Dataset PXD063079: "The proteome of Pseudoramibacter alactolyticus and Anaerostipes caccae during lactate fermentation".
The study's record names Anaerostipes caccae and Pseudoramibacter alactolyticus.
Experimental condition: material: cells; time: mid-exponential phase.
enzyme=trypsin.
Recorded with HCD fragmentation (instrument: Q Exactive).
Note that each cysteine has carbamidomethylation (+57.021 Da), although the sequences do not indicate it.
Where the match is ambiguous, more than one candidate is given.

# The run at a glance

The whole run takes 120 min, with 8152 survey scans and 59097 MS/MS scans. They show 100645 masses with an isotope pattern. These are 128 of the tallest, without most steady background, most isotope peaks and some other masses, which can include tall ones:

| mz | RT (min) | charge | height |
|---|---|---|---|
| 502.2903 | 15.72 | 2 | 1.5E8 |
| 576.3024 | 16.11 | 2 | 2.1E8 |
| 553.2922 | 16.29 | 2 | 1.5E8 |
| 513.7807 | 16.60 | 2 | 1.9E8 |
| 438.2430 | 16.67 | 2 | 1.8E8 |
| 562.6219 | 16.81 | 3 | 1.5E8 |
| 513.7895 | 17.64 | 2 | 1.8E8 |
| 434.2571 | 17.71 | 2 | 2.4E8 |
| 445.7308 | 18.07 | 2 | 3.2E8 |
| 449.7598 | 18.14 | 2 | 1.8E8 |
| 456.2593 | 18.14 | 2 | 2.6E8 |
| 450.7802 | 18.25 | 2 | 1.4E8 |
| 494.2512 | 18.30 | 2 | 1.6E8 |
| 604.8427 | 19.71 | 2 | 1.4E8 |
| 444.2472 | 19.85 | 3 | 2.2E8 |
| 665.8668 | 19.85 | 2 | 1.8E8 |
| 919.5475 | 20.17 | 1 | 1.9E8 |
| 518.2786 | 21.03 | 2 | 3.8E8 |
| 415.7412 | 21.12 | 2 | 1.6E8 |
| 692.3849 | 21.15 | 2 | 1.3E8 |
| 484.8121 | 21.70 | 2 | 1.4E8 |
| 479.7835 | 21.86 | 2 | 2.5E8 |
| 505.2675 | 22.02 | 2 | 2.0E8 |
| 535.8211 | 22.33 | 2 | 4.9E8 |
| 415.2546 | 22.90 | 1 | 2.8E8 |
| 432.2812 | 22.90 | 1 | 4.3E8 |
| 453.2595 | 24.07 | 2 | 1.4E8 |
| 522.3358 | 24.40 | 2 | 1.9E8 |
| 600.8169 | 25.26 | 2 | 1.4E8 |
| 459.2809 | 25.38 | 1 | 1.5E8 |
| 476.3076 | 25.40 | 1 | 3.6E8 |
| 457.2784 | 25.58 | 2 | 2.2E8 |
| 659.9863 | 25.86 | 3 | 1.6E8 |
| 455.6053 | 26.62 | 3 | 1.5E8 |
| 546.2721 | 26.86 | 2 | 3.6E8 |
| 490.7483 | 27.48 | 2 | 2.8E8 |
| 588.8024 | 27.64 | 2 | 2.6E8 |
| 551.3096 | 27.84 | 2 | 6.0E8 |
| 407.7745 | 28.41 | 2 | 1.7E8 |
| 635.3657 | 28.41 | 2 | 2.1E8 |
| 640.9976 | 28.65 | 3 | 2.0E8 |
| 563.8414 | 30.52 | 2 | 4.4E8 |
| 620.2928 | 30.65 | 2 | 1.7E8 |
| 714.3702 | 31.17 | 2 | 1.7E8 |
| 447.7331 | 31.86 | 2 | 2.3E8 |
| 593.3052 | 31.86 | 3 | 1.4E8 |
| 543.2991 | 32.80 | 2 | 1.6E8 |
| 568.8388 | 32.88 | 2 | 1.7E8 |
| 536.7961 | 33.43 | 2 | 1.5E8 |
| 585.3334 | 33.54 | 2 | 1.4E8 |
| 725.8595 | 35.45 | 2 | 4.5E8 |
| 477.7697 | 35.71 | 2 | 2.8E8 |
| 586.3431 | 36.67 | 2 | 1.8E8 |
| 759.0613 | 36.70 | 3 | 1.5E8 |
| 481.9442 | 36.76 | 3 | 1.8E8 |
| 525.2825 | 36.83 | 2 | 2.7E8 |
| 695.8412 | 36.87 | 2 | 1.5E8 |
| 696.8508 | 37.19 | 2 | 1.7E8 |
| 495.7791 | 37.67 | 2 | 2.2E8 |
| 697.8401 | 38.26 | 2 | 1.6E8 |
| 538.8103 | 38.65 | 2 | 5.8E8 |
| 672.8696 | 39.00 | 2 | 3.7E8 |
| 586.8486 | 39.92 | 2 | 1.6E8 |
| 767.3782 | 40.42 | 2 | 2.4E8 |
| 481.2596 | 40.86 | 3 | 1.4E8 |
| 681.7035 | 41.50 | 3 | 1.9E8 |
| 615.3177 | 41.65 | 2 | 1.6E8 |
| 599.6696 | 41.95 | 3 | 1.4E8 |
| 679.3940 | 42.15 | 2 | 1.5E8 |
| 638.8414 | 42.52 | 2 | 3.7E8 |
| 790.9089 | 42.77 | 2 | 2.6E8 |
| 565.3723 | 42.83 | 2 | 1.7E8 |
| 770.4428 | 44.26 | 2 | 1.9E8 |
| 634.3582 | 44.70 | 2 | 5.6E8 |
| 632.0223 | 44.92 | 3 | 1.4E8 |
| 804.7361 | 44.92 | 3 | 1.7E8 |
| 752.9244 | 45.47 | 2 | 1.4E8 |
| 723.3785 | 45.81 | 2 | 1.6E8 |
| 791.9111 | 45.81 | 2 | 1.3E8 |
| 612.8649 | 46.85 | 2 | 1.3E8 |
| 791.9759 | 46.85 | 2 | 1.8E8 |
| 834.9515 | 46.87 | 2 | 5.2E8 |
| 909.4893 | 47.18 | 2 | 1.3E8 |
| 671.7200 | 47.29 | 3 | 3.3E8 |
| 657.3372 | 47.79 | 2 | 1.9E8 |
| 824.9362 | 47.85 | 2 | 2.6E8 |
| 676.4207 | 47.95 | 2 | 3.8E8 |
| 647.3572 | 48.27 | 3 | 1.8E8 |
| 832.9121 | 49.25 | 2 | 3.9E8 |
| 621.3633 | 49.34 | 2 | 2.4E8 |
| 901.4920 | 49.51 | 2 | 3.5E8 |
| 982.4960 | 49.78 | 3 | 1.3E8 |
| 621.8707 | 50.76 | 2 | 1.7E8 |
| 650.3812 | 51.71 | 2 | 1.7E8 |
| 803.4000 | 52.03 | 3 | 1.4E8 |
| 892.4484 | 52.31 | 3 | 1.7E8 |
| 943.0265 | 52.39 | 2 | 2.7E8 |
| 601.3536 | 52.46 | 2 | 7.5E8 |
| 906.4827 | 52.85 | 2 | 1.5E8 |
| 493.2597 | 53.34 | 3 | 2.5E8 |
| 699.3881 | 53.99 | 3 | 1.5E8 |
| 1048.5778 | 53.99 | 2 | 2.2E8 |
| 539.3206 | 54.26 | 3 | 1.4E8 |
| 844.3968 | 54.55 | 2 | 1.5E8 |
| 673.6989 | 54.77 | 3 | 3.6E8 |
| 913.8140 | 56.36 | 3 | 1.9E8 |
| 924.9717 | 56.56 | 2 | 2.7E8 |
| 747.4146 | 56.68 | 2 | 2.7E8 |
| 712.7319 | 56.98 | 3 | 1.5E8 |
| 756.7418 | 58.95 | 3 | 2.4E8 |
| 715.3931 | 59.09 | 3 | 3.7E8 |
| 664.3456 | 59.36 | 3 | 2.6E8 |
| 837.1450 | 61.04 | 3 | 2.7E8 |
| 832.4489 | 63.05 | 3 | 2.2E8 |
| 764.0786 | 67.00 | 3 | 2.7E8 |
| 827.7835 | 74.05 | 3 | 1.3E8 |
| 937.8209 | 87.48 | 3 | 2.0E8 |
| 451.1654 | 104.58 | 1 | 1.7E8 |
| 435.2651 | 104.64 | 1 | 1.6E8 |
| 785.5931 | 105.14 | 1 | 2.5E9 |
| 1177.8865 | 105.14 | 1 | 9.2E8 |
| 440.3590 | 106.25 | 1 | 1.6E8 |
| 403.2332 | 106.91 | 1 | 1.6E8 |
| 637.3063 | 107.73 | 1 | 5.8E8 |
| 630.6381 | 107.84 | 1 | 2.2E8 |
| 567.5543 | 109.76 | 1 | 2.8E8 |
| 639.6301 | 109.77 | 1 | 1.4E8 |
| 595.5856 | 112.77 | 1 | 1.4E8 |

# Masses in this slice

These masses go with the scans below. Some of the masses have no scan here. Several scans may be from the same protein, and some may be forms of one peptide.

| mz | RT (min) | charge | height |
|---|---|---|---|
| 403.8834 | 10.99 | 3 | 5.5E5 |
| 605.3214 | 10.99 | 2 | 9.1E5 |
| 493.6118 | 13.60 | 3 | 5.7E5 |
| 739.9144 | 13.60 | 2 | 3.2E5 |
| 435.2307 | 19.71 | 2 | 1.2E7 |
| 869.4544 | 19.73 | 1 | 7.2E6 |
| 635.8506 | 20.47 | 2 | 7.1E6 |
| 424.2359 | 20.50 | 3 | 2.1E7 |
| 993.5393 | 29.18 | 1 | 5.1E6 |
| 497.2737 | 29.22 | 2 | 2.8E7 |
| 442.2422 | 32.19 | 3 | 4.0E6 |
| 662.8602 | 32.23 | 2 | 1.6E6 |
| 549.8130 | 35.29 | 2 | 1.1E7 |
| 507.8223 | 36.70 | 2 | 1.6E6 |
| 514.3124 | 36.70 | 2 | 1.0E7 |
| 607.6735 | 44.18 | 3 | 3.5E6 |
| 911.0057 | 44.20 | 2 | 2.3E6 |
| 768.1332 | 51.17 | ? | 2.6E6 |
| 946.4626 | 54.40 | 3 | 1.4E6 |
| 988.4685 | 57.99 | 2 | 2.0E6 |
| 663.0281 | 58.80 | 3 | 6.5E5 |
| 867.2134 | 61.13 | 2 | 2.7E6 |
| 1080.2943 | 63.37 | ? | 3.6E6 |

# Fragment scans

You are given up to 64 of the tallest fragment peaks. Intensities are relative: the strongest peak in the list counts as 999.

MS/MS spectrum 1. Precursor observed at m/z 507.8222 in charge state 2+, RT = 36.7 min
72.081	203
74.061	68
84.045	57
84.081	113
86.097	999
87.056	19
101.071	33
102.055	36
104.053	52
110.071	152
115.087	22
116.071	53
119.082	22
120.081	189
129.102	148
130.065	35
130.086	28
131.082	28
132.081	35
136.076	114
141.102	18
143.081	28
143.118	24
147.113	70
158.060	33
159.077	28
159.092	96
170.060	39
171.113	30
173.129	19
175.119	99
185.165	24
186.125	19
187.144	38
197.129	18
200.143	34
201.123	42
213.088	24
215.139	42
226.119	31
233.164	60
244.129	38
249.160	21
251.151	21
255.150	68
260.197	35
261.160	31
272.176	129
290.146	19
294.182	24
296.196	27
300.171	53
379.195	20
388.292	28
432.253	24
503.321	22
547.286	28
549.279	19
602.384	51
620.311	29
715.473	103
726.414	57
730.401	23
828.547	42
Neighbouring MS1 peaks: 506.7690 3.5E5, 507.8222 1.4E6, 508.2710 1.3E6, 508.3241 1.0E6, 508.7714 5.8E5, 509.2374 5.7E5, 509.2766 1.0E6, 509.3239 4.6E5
Ion assignments:
147.113,y(1) +K
260.197,y(2) +L
388.292,y(3) +K
503.321,y(4) +D
602.384,y(5) +V
715.473,y(6) +L
300.171,b(2) +WL
129.102,y(1)-H2O
130.086,y(1)-NH3
272.176,a(2)
244.129,int(DK)
72.081,imm. V
84.081,imm. K-NH3
86.097,imm. L/I
159.092,imm. W
Sequence: WLLVDKLK, confident, 99%
Source protein: D-alanine--D-alanine ligase (ddl, B0MEK8, Anaerostipes caccae)

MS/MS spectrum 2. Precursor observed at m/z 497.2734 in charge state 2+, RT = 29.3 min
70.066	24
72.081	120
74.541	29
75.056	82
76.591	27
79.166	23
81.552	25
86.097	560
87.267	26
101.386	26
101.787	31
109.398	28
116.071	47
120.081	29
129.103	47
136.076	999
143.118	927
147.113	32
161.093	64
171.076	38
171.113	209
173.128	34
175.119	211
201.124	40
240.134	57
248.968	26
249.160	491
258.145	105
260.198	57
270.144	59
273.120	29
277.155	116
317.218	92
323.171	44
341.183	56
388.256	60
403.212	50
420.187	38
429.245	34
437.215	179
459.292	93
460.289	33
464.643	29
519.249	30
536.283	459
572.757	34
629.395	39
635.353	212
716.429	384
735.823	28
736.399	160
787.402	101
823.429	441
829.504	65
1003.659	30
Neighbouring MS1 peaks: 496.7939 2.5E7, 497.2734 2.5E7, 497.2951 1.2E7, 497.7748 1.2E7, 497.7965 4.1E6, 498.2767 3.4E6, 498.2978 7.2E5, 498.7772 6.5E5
Ion assignments:
175.119,y(1) +R
437.215,y(3) +FD
536.283,y(4) +V
635.353,y(5) +V
736.399,y(6) +T
823.429,y(7) +S
171.113,b(2) +GI
258.145,b(3) +S
273.120,y(2)-NH3
420.187,y(3)-NH3
403.212,y(7)-H2O++
240.134,b(3)-H2O
341.183,b(4)-H2O
143.118,a(2)
173.128,int(IS-CO)
201.124,int(IS)
72.081,imm. V
86.097,imm. L/I
120.081,imm. F
Sequence: GISTVVFDR, confident, 99%
Source protein: Large ribosomal subunit protein uL18 (rplR, B0MGV3, Anaerostipes caccae)
Apparently also in the isolation window: YLSGIAAGLK, charge 2, m/z 496.79; its peaks: y(1) 147.113, y(2) 260.198, b(2) 277.155, y(3) 317.218, y(4) 388.256, y(5) 459.292, y(7) 629.395, y(8) 716.429

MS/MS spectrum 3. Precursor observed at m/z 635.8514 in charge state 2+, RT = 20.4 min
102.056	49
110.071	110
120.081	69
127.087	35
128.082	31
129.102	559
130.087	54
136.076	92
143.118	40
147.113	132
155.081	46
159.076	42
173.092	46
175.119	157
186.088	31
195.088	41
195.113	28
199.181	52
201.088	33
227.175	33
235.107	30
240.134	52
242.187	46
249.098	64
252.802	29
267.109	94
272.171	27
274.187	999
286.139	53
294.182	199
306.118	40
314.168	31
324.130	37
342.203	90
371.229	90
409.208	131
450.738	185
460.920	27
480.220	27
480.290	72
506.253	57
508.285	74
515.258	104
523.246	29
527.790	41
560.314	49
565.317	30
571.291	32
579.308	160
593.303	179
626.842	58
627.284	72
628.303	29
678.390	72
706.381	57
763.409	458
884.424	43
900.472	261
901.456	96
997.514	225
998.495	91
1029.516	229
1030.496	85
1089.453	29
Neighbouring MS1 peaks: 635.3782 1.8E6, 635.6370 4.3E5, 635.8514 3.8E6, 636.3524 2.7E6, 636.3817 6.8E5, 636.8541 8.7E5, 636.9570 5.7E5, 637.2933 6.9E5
Ion assignments:
175.119,y(1) +R
274.187,y(2) +V
593.303,y(5) +GFD
706.381,y(6) +I
763.409,y(7) +G
900.472,y(8) +H
450.738,y(8)++
1029.516,y(9) +E
515.258,y(9)++
579.308,y(10)++ +K
242.187,b(2) +LK
371.229,b(3) +E
508.285,b(4) +H
565.317,b(5) +G
678.390,b(6) +I
997.514,b(9) +GFD
506.253,y(9)-H2O++
480.290,a(4)
626.842,precursor-H2O++
195.088,int(HG)
249.098,int(EH-H2O)
267.109,int(EH)
306.118,int(EHG-H2O)
324.130,int(EHG)
102.056,imm. E
110.071,imm. H
120.081,imm. F
Sequence: LKEHGIGFDVR, confident, 99%
Source protein: PTS system mannose-specific EIIAB component (ANACAC_03618, B0MJ13, Anaerostipes caccae)

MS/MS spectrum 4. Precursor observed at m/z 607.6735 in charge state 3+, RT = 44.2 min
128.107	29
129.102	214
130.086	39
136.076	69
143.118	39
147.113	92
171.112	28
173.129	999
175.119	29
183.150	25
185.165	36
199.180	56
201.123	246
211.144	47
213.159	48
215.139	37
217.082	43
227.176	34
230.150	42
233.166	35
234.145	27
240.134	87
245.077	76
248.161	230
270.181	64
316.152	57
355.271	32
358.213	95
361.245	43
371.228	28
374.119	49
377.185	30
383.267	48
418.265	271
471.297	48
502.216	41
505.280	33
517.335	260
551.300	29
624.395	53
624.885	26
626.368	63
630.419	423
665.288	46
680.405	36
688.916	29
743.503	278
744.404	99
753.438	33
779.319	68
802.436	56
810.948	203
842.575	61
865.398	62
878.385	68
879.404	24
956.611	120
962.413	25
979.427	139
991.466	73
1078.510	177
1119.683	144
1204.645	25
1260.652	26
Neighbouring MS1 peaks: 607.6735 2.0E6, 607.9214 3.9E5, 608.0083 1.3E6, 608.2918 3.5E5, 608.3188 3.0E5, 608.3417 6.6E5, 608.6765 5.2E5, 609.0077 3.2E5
Ion assignments:
147.113,y(1) +K
248.161,y(2) +T
361.245,y(3) +I
418.265,y(4) +G
517.335,y(5) +V
630.419,y(6) +L
743.503,y(7) +I
842.575,y(8) +V
956.611,y(9) +N
1119.683,y(10) +Y
624.395,y(11)++ +K
688.916,y(12)++ +E
753.438,y(13)++ +E
810.948,y(14)++ +D
201.123,b(2) +SL
316.152,b(3) +D
865.398,b(7)
979.427,b(8) +N
1078.510,b(9) +V
129.102,y(1)-H2O
130.086,y(1)-NH3
230.150,y(2)-H2O
680.405,y(12)-NH3++
802.436,y(14)-NH3++
962.413,b(8)-NH3
173.129,a(2)
143.118,int(GI-CO)
171.112,int(GI)
185.165,int(VI-CO)
199.180,int(IL-CO)
213.159,int(VI)
215.139,int(IT)
217.082,int(DE-CO)
227.176,int(IL)
245.077,int(DE)
270.181,int(LVG)
371.228,int(VGIT)
374.119,int(DEE)
377.185,int(YNV)
383.267,int(ILVG)
502.216,int(DEEK)
505.280,int(KYNV)
136.076,imm. Y
Sequence: SLDEEKYNVILVGITK, confident, 99%
Source protein: D-alanine--D-alanine ligase (ddl, B0MEK8, Anaerostipes caccae)

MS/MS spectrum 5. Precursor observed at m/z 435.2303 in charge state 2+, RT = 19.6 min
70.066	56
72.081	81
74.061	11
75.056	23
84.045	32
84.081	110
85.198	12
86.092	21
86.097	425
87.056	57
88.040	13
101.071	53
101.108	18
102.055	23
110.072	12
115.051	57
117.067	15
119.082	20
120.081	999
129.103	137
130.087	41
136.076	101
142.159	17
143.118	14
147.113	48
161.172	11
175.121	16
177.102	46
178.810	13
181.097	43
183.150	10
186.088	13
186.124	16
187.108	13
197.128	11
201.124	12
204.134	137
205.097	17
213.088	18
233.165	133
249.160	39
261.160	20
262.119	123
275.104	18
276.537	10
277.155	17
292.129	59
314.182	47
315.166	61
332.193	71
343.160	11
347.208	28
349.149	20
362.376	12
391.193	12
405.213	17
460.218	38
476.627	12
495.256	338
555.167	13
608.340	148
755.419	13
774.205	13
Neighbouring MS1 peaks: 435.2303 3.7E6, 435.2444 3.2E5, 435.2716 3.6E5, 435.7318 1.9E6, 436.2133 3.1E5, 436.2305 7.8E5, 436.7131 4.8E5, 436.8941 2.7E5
Ion assignments:
147.113,y(1) +K
204.134,y(2) +G
332.193,y(3) +Q
495.256,y(4) +Y
608.340,y(5) +I
115.051,b(2) +GG
262.119,b(3) +F
129.103,y(1)-H2O
130.087,y(1)-NH3
186.124,y(2)-H2O
187.108,y(2)-NH3
314.182,y(3)-H2O
315.166,y(3)-NH3
87.056,a(2)
177.102,int(GF-CO)
186.088,int(QG)
205.097,int(GF)
233.165,int(FI-CO)
249.160,int(IY-CO)
261.160,int(FI)
277.155,int(IY)
292.129,int(YQ)
349.149,int(YQG)
405.213,int(IYQ)
84.045,imm. Q-NH3
84.081,imm. K-NH3
86.097,imm. L/I
101.071,imm. Q
101.108,imm. K
120.081,imm. F
136.076,imm. Y
Sequence: GGFIYQGK, confident, 99%
Source protein: Large ribosomal subunit protein uL18 (rplR, B0MGV3, Anaerostipes caccae)

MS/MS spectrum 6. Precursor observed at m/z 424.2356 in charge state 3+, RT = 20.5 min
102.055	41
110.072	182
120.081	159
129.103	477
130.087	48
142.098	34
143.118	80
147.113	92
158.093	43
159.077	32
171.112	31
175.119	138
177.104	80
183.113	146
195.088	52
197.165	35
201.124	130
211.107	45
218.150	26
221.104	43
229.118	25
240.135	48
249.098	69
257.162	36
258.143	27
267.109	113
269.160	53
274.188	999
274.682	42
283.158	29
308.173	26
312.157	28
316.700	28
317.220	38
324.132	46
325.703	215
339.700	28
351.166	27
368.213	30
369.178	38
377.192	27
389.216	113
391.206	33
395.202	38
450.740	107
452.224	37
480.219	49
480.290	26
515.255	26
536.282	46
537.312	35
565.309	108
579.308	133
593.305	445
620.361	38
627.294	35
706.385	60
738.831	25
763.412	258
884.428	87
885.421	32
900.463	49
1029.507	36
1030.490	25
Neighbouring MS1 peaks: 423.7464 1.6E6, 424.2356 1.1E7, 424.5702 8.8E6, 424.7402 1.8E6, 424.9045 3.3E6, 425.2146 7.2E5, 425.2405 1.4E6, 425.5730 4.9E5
The same neutral mass as scan 3, at another charge and at about the same time. Shared peaks include that scan's y(5), y(6), y(7), y(8), y(8)++, y(9), y(9)++ and y(10)++.
Ion assignments:
175.119,y(1) +R
274.188,y(2) +V
389.216,y(3) +D
536.282,y(4) +F
593.305,y(5) +G
706.385,y(6) +I
763.412,y(7) +G
900.463,y(8) +H
450.740,y(8)++
1029.507,y(9) +E
515.255,y(9)++
579.308,y(10)++ +K
565.309,b(5)
283.158,b(5)++
339.700,b(6)++ +I
368.213,b(7)++ +G
158.093,y(1)-NH3
257.162,y(2)-NH3
537.312,a(5)
143.118,int(GI-CO)
171.112,int(GI)
195.088,int(HG)
240.135,int(KE-H2O)
249.098,int(EH-H2O)
258.143,int(KE)
267.109,int(EH)
308.173,int(HGI)
324.132,int(EHG)
377.192,int(KEH-H2O)
395.202,int(KEH)
452.224,int(KEHG)
102.055,imm. E
110.072,imm. H
120.081,imm. F
Sequence: LKEHGIGFDVR, confident, 99%
Source protein: PTS system mannose-specific EIIAB component (ANACAC_03618, B0MJ13, Anaerostipes caccae)

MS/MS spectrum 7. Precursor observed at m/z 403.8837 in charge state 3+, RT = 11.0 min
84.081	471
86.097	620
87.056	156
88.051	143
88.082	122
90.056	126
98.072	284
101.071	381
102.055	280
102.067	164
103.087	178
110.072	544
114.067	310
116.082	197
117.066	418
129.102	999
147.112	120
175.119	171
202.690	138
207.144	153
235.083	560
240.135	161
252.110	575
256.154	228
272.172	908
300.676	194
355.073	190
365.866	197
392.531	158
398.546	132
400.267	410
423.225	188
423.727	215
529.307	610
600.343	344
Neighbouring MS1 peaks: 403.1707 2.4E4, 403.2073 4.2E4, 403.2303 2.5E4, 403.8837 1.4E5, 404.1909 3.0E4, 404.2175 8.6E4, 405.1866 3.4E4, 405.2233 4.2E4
Ion assignments:
175.119,y(1) +R
272.172,y(2) +P
400.267,y(3) +K
529.307,y(4) +E
600.343,y(5) +A
300.676,y(5)++
423.225,y(8)++ +SGT
365.866,y(10)+++ +HI
252.110,b(2) +NH
256.154,y(4)-H2O++
235.083,b(2)-NH3
87.056,a(1)
84.081,imm. K-NH3
86.097,imm. L/I
102.055,imm. E
110.072,imm. H
Sequence: NHISGTAEKPR, confident, 99%
Source protein: Large ribosomal subunit protein uL18 (rplR, B0MGV3, Anaerostipes caccae)

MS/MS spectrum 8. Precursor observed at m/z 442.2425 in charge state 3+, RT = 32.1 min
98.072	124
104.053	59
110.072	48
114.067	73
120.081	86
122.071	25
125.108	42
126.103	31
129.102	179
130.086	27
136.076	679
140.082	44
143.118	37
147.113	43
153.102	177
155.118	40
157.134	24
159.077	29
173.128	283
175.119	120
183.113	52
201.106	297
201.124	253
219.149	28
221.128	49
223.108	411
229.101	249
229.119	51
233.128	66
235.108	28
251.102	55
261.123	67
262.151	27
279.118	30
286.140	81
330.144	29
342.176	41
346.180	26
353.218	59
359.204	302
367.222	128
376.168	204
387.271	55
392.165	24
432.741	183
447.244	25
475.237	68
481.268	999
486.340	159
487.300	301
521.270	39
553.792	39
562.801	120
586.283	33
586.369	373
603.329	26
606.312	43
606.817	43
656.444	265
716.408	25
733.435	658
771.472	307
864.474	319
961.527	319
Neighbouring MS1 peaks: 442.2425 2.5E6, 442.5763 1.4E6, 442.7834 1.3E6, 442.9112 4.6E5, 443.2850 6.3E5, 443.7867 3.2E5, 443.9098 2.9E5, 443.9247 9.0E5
Ion assignments:
175.119,y(1) +R
262.151,y(2) +S
359.204,y(3) +P
487.300,y(4) +K
586.369,y(5) +V
733.435,y(6) +F
367.222,y(6)++
864.474,y(7) +M
432.741,y(7)++
961.527,y(8) +P
481.268,y(8)++
562.801,y(9)++ +Y
606.312,y(10)++ +S
201.124,b(2) +LS
342.176,y(3)-NH3
716.408,y(6)-NH3
553.792,y(9)-H2O++
183.113,b(2)-H2O
346.180,b(3)-H2O
173.128,a(2)
201.106,int(PM-CO)
223.108,int(SY-CO)
229.101,int(PM)
233.128,int(YP-CO)
251.102,int(SY)
261.123,int(YP)
279.118,int(MF)
376.168,int(PMF)
392.165,int(YPM)
475.237,int(PMFV)
603.329,int(PMFVK)
104.053,imm. M
120.081,imm. F
136.076,imm. Y
606.817,y(10)++ isotope
Sequence: LSYPMFVKPSR, confident, 99%
Source protein: D-alanine--D-alanine ligase (ddl, B0MEK8, Anaerostipes caccae)

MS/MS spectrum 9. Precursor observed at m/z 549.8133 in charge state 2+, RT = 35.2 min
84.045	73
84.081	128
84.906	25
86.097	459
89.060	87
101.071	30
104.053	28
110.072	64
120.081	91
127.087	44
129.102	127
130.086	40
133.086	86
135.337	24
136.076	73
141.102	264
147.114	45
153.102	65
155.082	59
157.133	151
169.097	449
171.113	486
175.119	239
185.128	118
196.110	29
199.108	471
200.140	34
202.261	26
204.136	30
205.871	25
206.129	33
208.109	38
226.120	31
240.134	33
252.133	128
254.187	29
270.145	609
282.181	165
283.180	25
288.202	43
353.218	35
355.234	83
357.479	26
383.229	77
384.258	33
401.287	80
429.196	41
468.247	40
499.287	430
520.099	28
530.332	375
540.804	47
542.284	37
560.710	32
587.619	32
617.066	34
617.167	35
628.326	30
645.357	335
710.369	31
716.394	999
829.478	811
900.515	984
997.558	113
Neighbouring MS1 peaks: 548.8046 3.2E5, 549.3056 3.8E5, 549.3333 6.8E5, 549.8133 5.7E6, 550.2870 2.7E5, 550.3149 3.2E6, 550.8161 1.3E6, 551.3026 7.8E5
Ion assignments:
175.119,y(1) +R
288.202,y(2) +I
401.287,y(3) +L
530.332,y(4) +E
645.357,y(5) +D
716.394,y(6) +A
829.478,y(7) +L
900.515,y(8) +A
499.287,y(9)++ +P
199.108,b(2) +TP
270.145,b(3) +A
383.229,b(4) +L
384.258,y(3)-NH3
628.326,y(5)-NH3
252.133,b(3)-H2O
171.113,a(2)
355.234,a(4)
540.804,precursor-H2O++
141.102,int(PA-CO)
157.133,int(AL-CO)
169.097,int(PA)
185.128,int(AL)
282.181,int(PAL)
353.218,int(PALA)
429.196,int(LADE)
468.247,int(PALAD)
84.045,imm. E-H2O
86.097,imm. L/I
Sequence: TPALADELIR, confident, 99%
Source protein: D-alanine--D-alanine ligase (ddl, B0MEK8, Anaerostipes caccae)

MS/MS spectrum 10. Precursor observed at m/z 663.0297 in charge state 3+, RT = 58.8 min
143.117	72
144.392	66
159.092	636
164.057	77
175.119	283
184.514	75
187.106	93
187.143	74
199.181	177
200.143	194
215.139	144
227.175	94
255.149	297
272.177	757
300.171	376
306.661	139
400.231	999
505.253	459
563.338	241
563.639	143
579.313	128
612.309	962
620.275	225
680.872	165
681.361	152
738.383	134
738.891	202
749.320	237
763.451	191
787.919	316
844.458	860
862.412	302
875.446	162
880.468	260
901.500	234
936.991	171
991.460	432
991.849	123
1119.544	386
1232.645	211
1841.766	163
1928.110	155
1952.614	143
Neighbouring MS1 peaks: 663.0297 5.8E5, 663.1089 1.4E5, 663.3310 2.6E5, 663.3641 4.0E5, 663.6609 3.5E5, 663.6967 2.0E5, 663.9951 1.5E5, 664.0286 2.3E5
Relative to scan 1, the neutral mass is about 972.44 Da heavier. Recurring here: that scan's b(2). Shifted by that mass: scan 1's y(1) to 1119.544 (y(9) here), y(2) to 1232.645 (y(10) here).
Ion assignments:
175.119,y(1) +R
505.253,y(4) +GSW
620.275,y(5) +D
749.320,y(6) +E
862.412,y(7) +I
991.460,y(8) +E
1119.544,y(9) +K
1232.645,y(10) +L
680.872,y(11)++ +K
738.383,y(12)++ +D
787.919,y(13)++ +V
844.458,y(14)++ +L
300.171,b(2) +WL
563.338,b(9)++
272.177,a(2)
199.181,int(LL-CO)
227.175,int(LL)
159.092,imm. W
738.891,y(12)++ isotope
Sequence: WLLVDKLKEIEDGSWR, confident, 99%
Source protein: D-alanine--D-alanine ligase (ddl, B0MEK8, Anaerostipes caccae)

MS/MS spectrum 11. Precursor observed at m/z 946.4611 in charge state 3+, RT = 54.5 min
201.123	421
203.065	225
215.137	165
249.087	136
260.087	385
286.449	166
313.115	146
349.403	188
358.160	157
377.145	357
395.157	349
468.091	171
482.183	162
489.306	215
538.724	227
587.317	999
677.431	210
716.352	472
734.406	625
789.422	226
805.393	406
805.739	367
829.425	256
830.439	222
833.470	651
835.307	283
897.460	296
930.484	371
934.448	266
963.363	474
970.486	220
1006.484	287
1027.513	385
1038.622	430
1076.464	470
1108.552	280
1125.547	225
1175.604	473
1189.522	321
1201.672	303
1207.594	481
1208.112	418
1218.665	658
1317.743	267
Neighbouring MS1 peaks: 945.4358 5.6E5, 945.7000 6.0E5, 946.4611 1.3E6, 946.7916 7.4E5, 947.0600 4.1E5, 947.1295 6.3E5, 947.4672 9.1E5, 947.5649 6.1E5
Ion assignments:
489.306,y(4)
734.406,y(7) +SAS
833.470,y(8) +V
1218.665,y(12)
1317.743,y(13) +V
203.065,b(2) +SN[Deamidated]
835.307,b(7)
963.363,b(8) +Q
482.183,b(8)++
1076.464,b(9) +I
538.724,b(9)++
1189.522,b(10) +I
Sequence: SN[Deamidated]NHM[Oxidation]YAQIIDDTVGNTLVSASTLQK, tentative, 60%; alternatively SNN[Deamidated]HM[Oxidation]YAQIIDDTVGNTLVSASTLQK, doubtful, 20%
The fragments leave the site open.
Source protein: Large ribosomal subunit protein uL18 (rplR, B0MGV3, Anaerostipes caccae), if the peptide is right

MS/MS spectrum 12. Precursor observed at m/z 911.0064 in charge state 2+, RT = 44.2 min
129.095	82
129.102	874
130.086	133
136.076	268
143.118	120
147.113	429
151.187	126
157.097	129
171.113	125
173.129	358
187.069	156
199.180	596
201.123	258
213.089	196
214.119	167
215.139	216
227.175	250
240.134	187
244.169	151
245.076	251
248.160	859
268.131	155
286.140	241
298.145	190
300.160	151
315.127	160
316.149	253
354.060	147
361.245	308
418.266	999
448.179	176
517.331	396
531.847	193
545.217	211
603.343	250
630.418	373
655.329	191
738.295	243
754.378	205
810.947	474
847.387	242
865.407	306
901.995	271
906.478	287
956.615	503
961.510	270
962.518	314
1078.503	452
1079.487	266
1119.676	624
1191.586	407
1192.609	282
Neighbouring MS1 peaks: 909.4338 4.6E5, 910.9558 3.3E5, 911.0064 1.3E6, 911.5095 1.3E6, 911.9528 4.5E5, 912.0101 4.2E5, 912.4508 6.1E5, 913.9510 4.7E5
The same neutral mass as scan 4, at another charge and at about the same time. Shared peaks include that scan's y(2), y(3), y(4), y(5), y(6), y(9), y(10) and y(14)++.
Ion assignments:
147.113,y(1) +K
248.160,y(2) +T
361.245,y(3) +I
418.266,y(4) +G
517.331,y(5) +V
630.418,y(6) +L
956.615,y(9) +NVI
1119.676,y(10) +Y
810.947,y(14)++
201.123,b(2) +SL
316.149,b(3) +D
1078.503,b(9)
1191.586,b(10) +I
129.102,y(1)-H2O
130.086,y(1)-NH3
847.387,b(7)-H2O
173.129,a(2)
901.995,precursor-H2O++
143.118,int(GI-CO)
157.097,int(VG)
171.113,int(GI)
199.180,int(IL-CO)
214.119,int(NV)
215.139,int(IT)
227.175,int(IL)
245.076,int(DE)
136.076,imm. Y
Sequence: SLDEEKYNVILVGITK, confident, 99%
Source protein: D-alanine--D-alanine ligase (ddl, B0MEK8, Anaerostipes caccae)

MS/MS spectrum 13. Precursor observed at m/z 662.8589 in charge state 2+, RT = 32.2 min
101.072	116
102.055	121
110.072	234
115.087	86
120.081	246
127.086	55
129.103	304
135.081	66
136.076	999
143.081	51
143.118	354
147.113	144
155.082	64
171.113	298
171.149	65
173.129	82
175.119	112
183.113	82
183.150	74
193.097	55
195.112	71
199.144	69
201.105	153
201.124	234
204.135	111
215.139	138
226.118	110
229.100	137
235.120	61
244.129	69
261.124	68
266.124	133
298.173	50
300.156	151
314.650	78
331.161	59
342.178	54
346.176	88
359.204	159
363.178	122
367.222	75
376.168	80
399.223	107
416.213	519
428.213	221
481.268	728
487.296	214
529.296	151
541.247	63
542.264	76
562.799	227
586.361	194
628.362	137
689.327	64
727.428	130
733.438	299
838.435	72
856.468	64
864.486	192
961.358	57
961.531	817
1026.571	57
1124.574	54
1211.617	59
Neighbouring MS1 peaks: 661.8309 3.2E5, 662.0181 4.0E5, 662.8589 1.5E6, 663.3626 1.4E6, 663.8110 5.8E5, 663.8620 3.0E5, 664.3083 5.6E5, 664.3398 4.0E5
The same neutral mass as scan 8, at another charge and at about the same time. Shared peaks include that scan's y(4), y(5), y(6), y(6)++, y(7), y(8), y(8)++ and y(9)++.
Ion assignments:
175.119,y(1) +R
359.204,y(3) +PS
487.296,y(4) +K
586.361,y(5) +V
733.438,y(6) +F
367.222,y(6)++
864.486,y(7) +M
961.531,y(8) +P
481.268,y(8)++
562.799,y(9)++ +Y
1211.617,y(10) +S
201.124,b(2) +LS
342.178,y(3)-NH3
183.113,b(2)-H2O
346.176,b(3)-H2O
173.129,a(2)
201.105,int(PM-CO)
229.100,int(PM)
261.124,int(YP)
376.168,int(PMF)
120.081,imm. F
136.076,imm. Y
Sequence: LSYPMFVKPSR, confident, 99%
Source protein: D-alanine--D-alanine ligase (ddl, B0MEK8, Anaerostipes caccae)

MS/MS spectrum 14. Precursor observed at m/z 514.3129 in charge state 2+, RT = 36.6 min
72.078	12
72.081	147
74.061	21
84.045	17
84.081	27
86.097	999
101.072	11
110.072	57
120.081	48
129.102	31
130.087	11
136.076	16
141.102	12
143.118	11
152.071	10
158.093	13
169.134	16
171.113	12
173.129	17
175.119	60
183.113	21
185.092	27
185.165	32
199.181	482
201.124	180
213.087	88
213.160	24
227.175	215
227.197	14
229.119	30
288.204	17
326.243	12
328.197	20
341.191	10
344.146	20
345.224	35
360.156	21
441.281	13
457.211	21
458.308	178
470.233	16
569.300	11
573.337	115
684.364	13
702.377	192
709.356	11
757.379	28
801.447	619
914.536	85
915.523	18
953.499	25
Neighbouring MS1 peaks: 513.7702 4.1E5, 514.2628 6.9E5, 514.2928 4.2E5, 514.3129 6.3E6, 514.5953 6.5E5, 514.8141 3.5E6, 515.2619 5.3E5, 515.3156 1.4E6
Ion assignments:
175.119,y(1) +R
288.204,y(2) +I
345.224,y(3) +G
458.308,y(4) +L
573.337,y(5) +D
702.377,y(6) +E
801.447,y(7) +V
914.536,y(8) +I
227.175,b(2) +II
326.243,b(3) +V
158.093,y(1)-NH3
328.197,y(3)-NH3
441.281,y(4)-NH3
684.364,y(6)-H2O
199.181,a(2)
143.118,int(LG-CO)
171.113,int(LG)
185.165,int(IV-CO)
213.160,int(IV)
344.146,int(VED)
72.081,imm. V
84.045,imm. E-H2O
86.097,imm. L/I
Sequence: IIVEDLGIR, confident, 99%
Source protein: D-alanine--D-alanine ligase (ddl, B0MEK8, Anaerostipes caccae)
Apparently also in the isolation window: DLPDFPVSTVEGHK, charge 3, m/z 514.26; its peaks: b(2) 229.119, y(3) 341.191, y(4) 470.233, y(5) 569.300, y(7) 757.379, y(9) 953.499

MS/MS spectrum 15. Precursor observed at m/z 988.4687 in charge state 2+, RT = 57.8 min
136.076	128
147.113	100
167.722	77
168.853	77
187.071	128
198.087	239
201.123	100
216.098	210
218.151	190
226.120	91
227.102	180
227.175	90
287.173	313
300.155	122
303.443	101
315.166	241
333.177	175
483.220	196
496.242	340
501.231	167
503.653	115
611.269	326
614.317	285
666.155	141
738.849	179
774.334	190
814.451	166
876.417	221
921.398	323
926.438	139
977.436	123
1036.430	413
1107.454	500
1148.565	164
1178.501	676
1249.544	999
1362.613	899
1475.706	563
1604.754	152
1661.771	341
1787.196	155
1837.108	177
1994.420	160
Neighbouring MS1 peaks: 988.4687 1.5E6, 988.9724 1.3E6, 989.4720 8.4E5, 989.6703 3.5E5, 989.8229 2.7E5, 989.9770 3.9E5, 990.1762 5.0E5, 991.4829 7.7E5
Ion assignments:
147.113,y(1) +K
218.151,y(2) +A
333.177,y(3) +D
496.242,y(4) +Y
611.269,y(5) +D
774.334,y(6) +Y
921.398,y(7) +F
1036.430,y(8) +D
1107.454,y(9) +A
1178.501,y(10) +A
1249.544,y(11) +A
1362.613,y(12) +L
1475.706,y(13) +I
1604.754,y(14) +E
1661.771,y(15) +G
216.098,b(3) +ASG
315.166,b(4) +V
501.231,b(6) +GE
614.317,b(7) +I
201.123,y(2)-NH3
198.087,b(3)-H2O
483.220,b(6)-H2O
287.173,a(4)
187.071,int(GE)
227.175,int(IL)
300.155,int(GEI)
136.076,imm. Y
Sequence: ASGVGEILAAADFYDYDAK, confident, 99%
Source protein: D-alanine--D-alanine ligase (ddl, B0MEK8, Anaerostipes caccae)

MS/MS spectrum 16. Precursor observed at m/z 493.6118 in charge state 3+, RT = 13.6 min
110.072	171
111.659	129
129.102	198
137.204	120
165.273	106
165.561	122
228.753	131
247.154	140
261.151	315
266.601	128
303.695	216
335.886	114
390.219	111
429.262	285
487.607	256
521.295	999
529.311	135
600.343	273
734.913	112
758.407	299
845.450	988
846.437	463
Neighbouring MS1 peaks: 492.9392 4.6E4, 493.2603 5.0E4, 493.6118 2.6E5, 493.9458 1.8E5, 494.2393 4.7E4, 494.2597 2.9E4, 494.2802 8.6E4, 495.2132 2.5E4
Compared with scan 7, this peptide measures about 269.18 Da heavier. Recurring here: that scan's y(4) and y(5). Shifted by that mass: scan 7's b(2) to 521.295 (b(4) here).
Ion assignments:
529.311,y(4)
600.343,y(5) +A
845.450,y(8) +SGT
521.295,b(4)
261.151,b(4)++
487.607,precursor-H2O+++
110.072,imm. H
Sequence: LRNHISGTAEKPR, fairly confident, 90%
Source protein: Large ribosomal subunit protein uL18 (rplR, B0MGV3, Anaerostipes caccae)

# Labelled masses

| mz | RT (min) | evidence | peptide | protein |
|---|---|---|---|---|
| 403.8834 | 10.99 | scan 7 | NHISGTAEKPR | rplR |
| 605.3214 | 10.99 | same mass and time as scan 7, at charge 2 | NHISGTAEKPR | rplR |
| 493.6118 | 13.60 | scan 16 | LRNHISGTAEKPR | rplR |
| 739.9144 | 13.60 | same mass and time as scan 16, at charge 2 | LRNHISGTAEKPR | rplR |
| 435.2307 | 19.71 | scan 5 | GGFIYQGK | rplR |
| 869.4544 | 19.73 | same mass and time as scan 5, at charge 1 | GGFIYQGK | rplR |
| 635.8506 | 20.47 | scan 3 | LKEHGIGFDVR | PTS system mannose-specific EIIAB component (B0MJ13) |
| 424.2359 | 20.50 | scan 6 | LKEHGIGFDVR | PTS system mannose-specific EIIAB component (B0MJ13) |
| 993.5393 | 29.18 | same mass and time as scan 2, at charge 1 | GISTVVFDR | rplR |
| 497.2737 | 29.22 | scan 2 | GISTVVFDR | rplR |
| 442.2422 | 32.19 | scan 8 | LSYPMFVKPSR | ddl |
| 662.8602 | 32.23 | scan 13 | LSYPMFVKPSR | ddl |
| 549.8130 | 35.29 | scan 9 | TPALADELIR | ddl |
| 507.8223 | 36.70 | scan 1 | WLLVDKLK | ddl |
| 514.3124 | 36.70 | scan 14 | IIVEDLGIR | ddl |
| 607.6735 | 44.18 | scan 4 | SLDEEKYNVILVGITK | ddl |
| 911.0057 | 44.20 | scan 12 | SLDEEKYNVILVGITK | ddl |
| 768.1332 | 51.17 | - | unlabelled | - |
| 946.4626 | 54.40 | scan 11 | SN[Deamidated]NHM[Oxidation]YAQIIDDTVGNTLVSASTLQK (uncertain) | rplR, if the peptide is right |
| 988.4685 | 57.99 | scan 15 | ASGVGEILAAADFYDYDAK | ddl |
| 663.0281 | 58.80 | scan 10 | WLLVDKLKEIEDGSWR | ddl |
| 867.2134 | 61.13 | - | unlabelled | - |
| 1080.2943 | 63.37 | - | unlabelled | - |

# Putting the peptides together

- Scans 1, 4, 8, 9, 10, 12, 13, 14 and 15: 7 peptides of D-alanine--D-alanine ligase (ddl, B0MEK8, Anaerostipes caccae). These scans cover residues 29-44, 48-63, 140-148, 174-184, 237-255 and 334-343 of its 350 residues.
- Scans 2, 5, 7 and 16: 4 peptides of Large ribosomal subunit protein uL18 (rplR, B0MGV3, Anaerostipes caccae). These scans cover residues 18-30 and 91-107 of its 122 residues. Scan 11 may belong here too.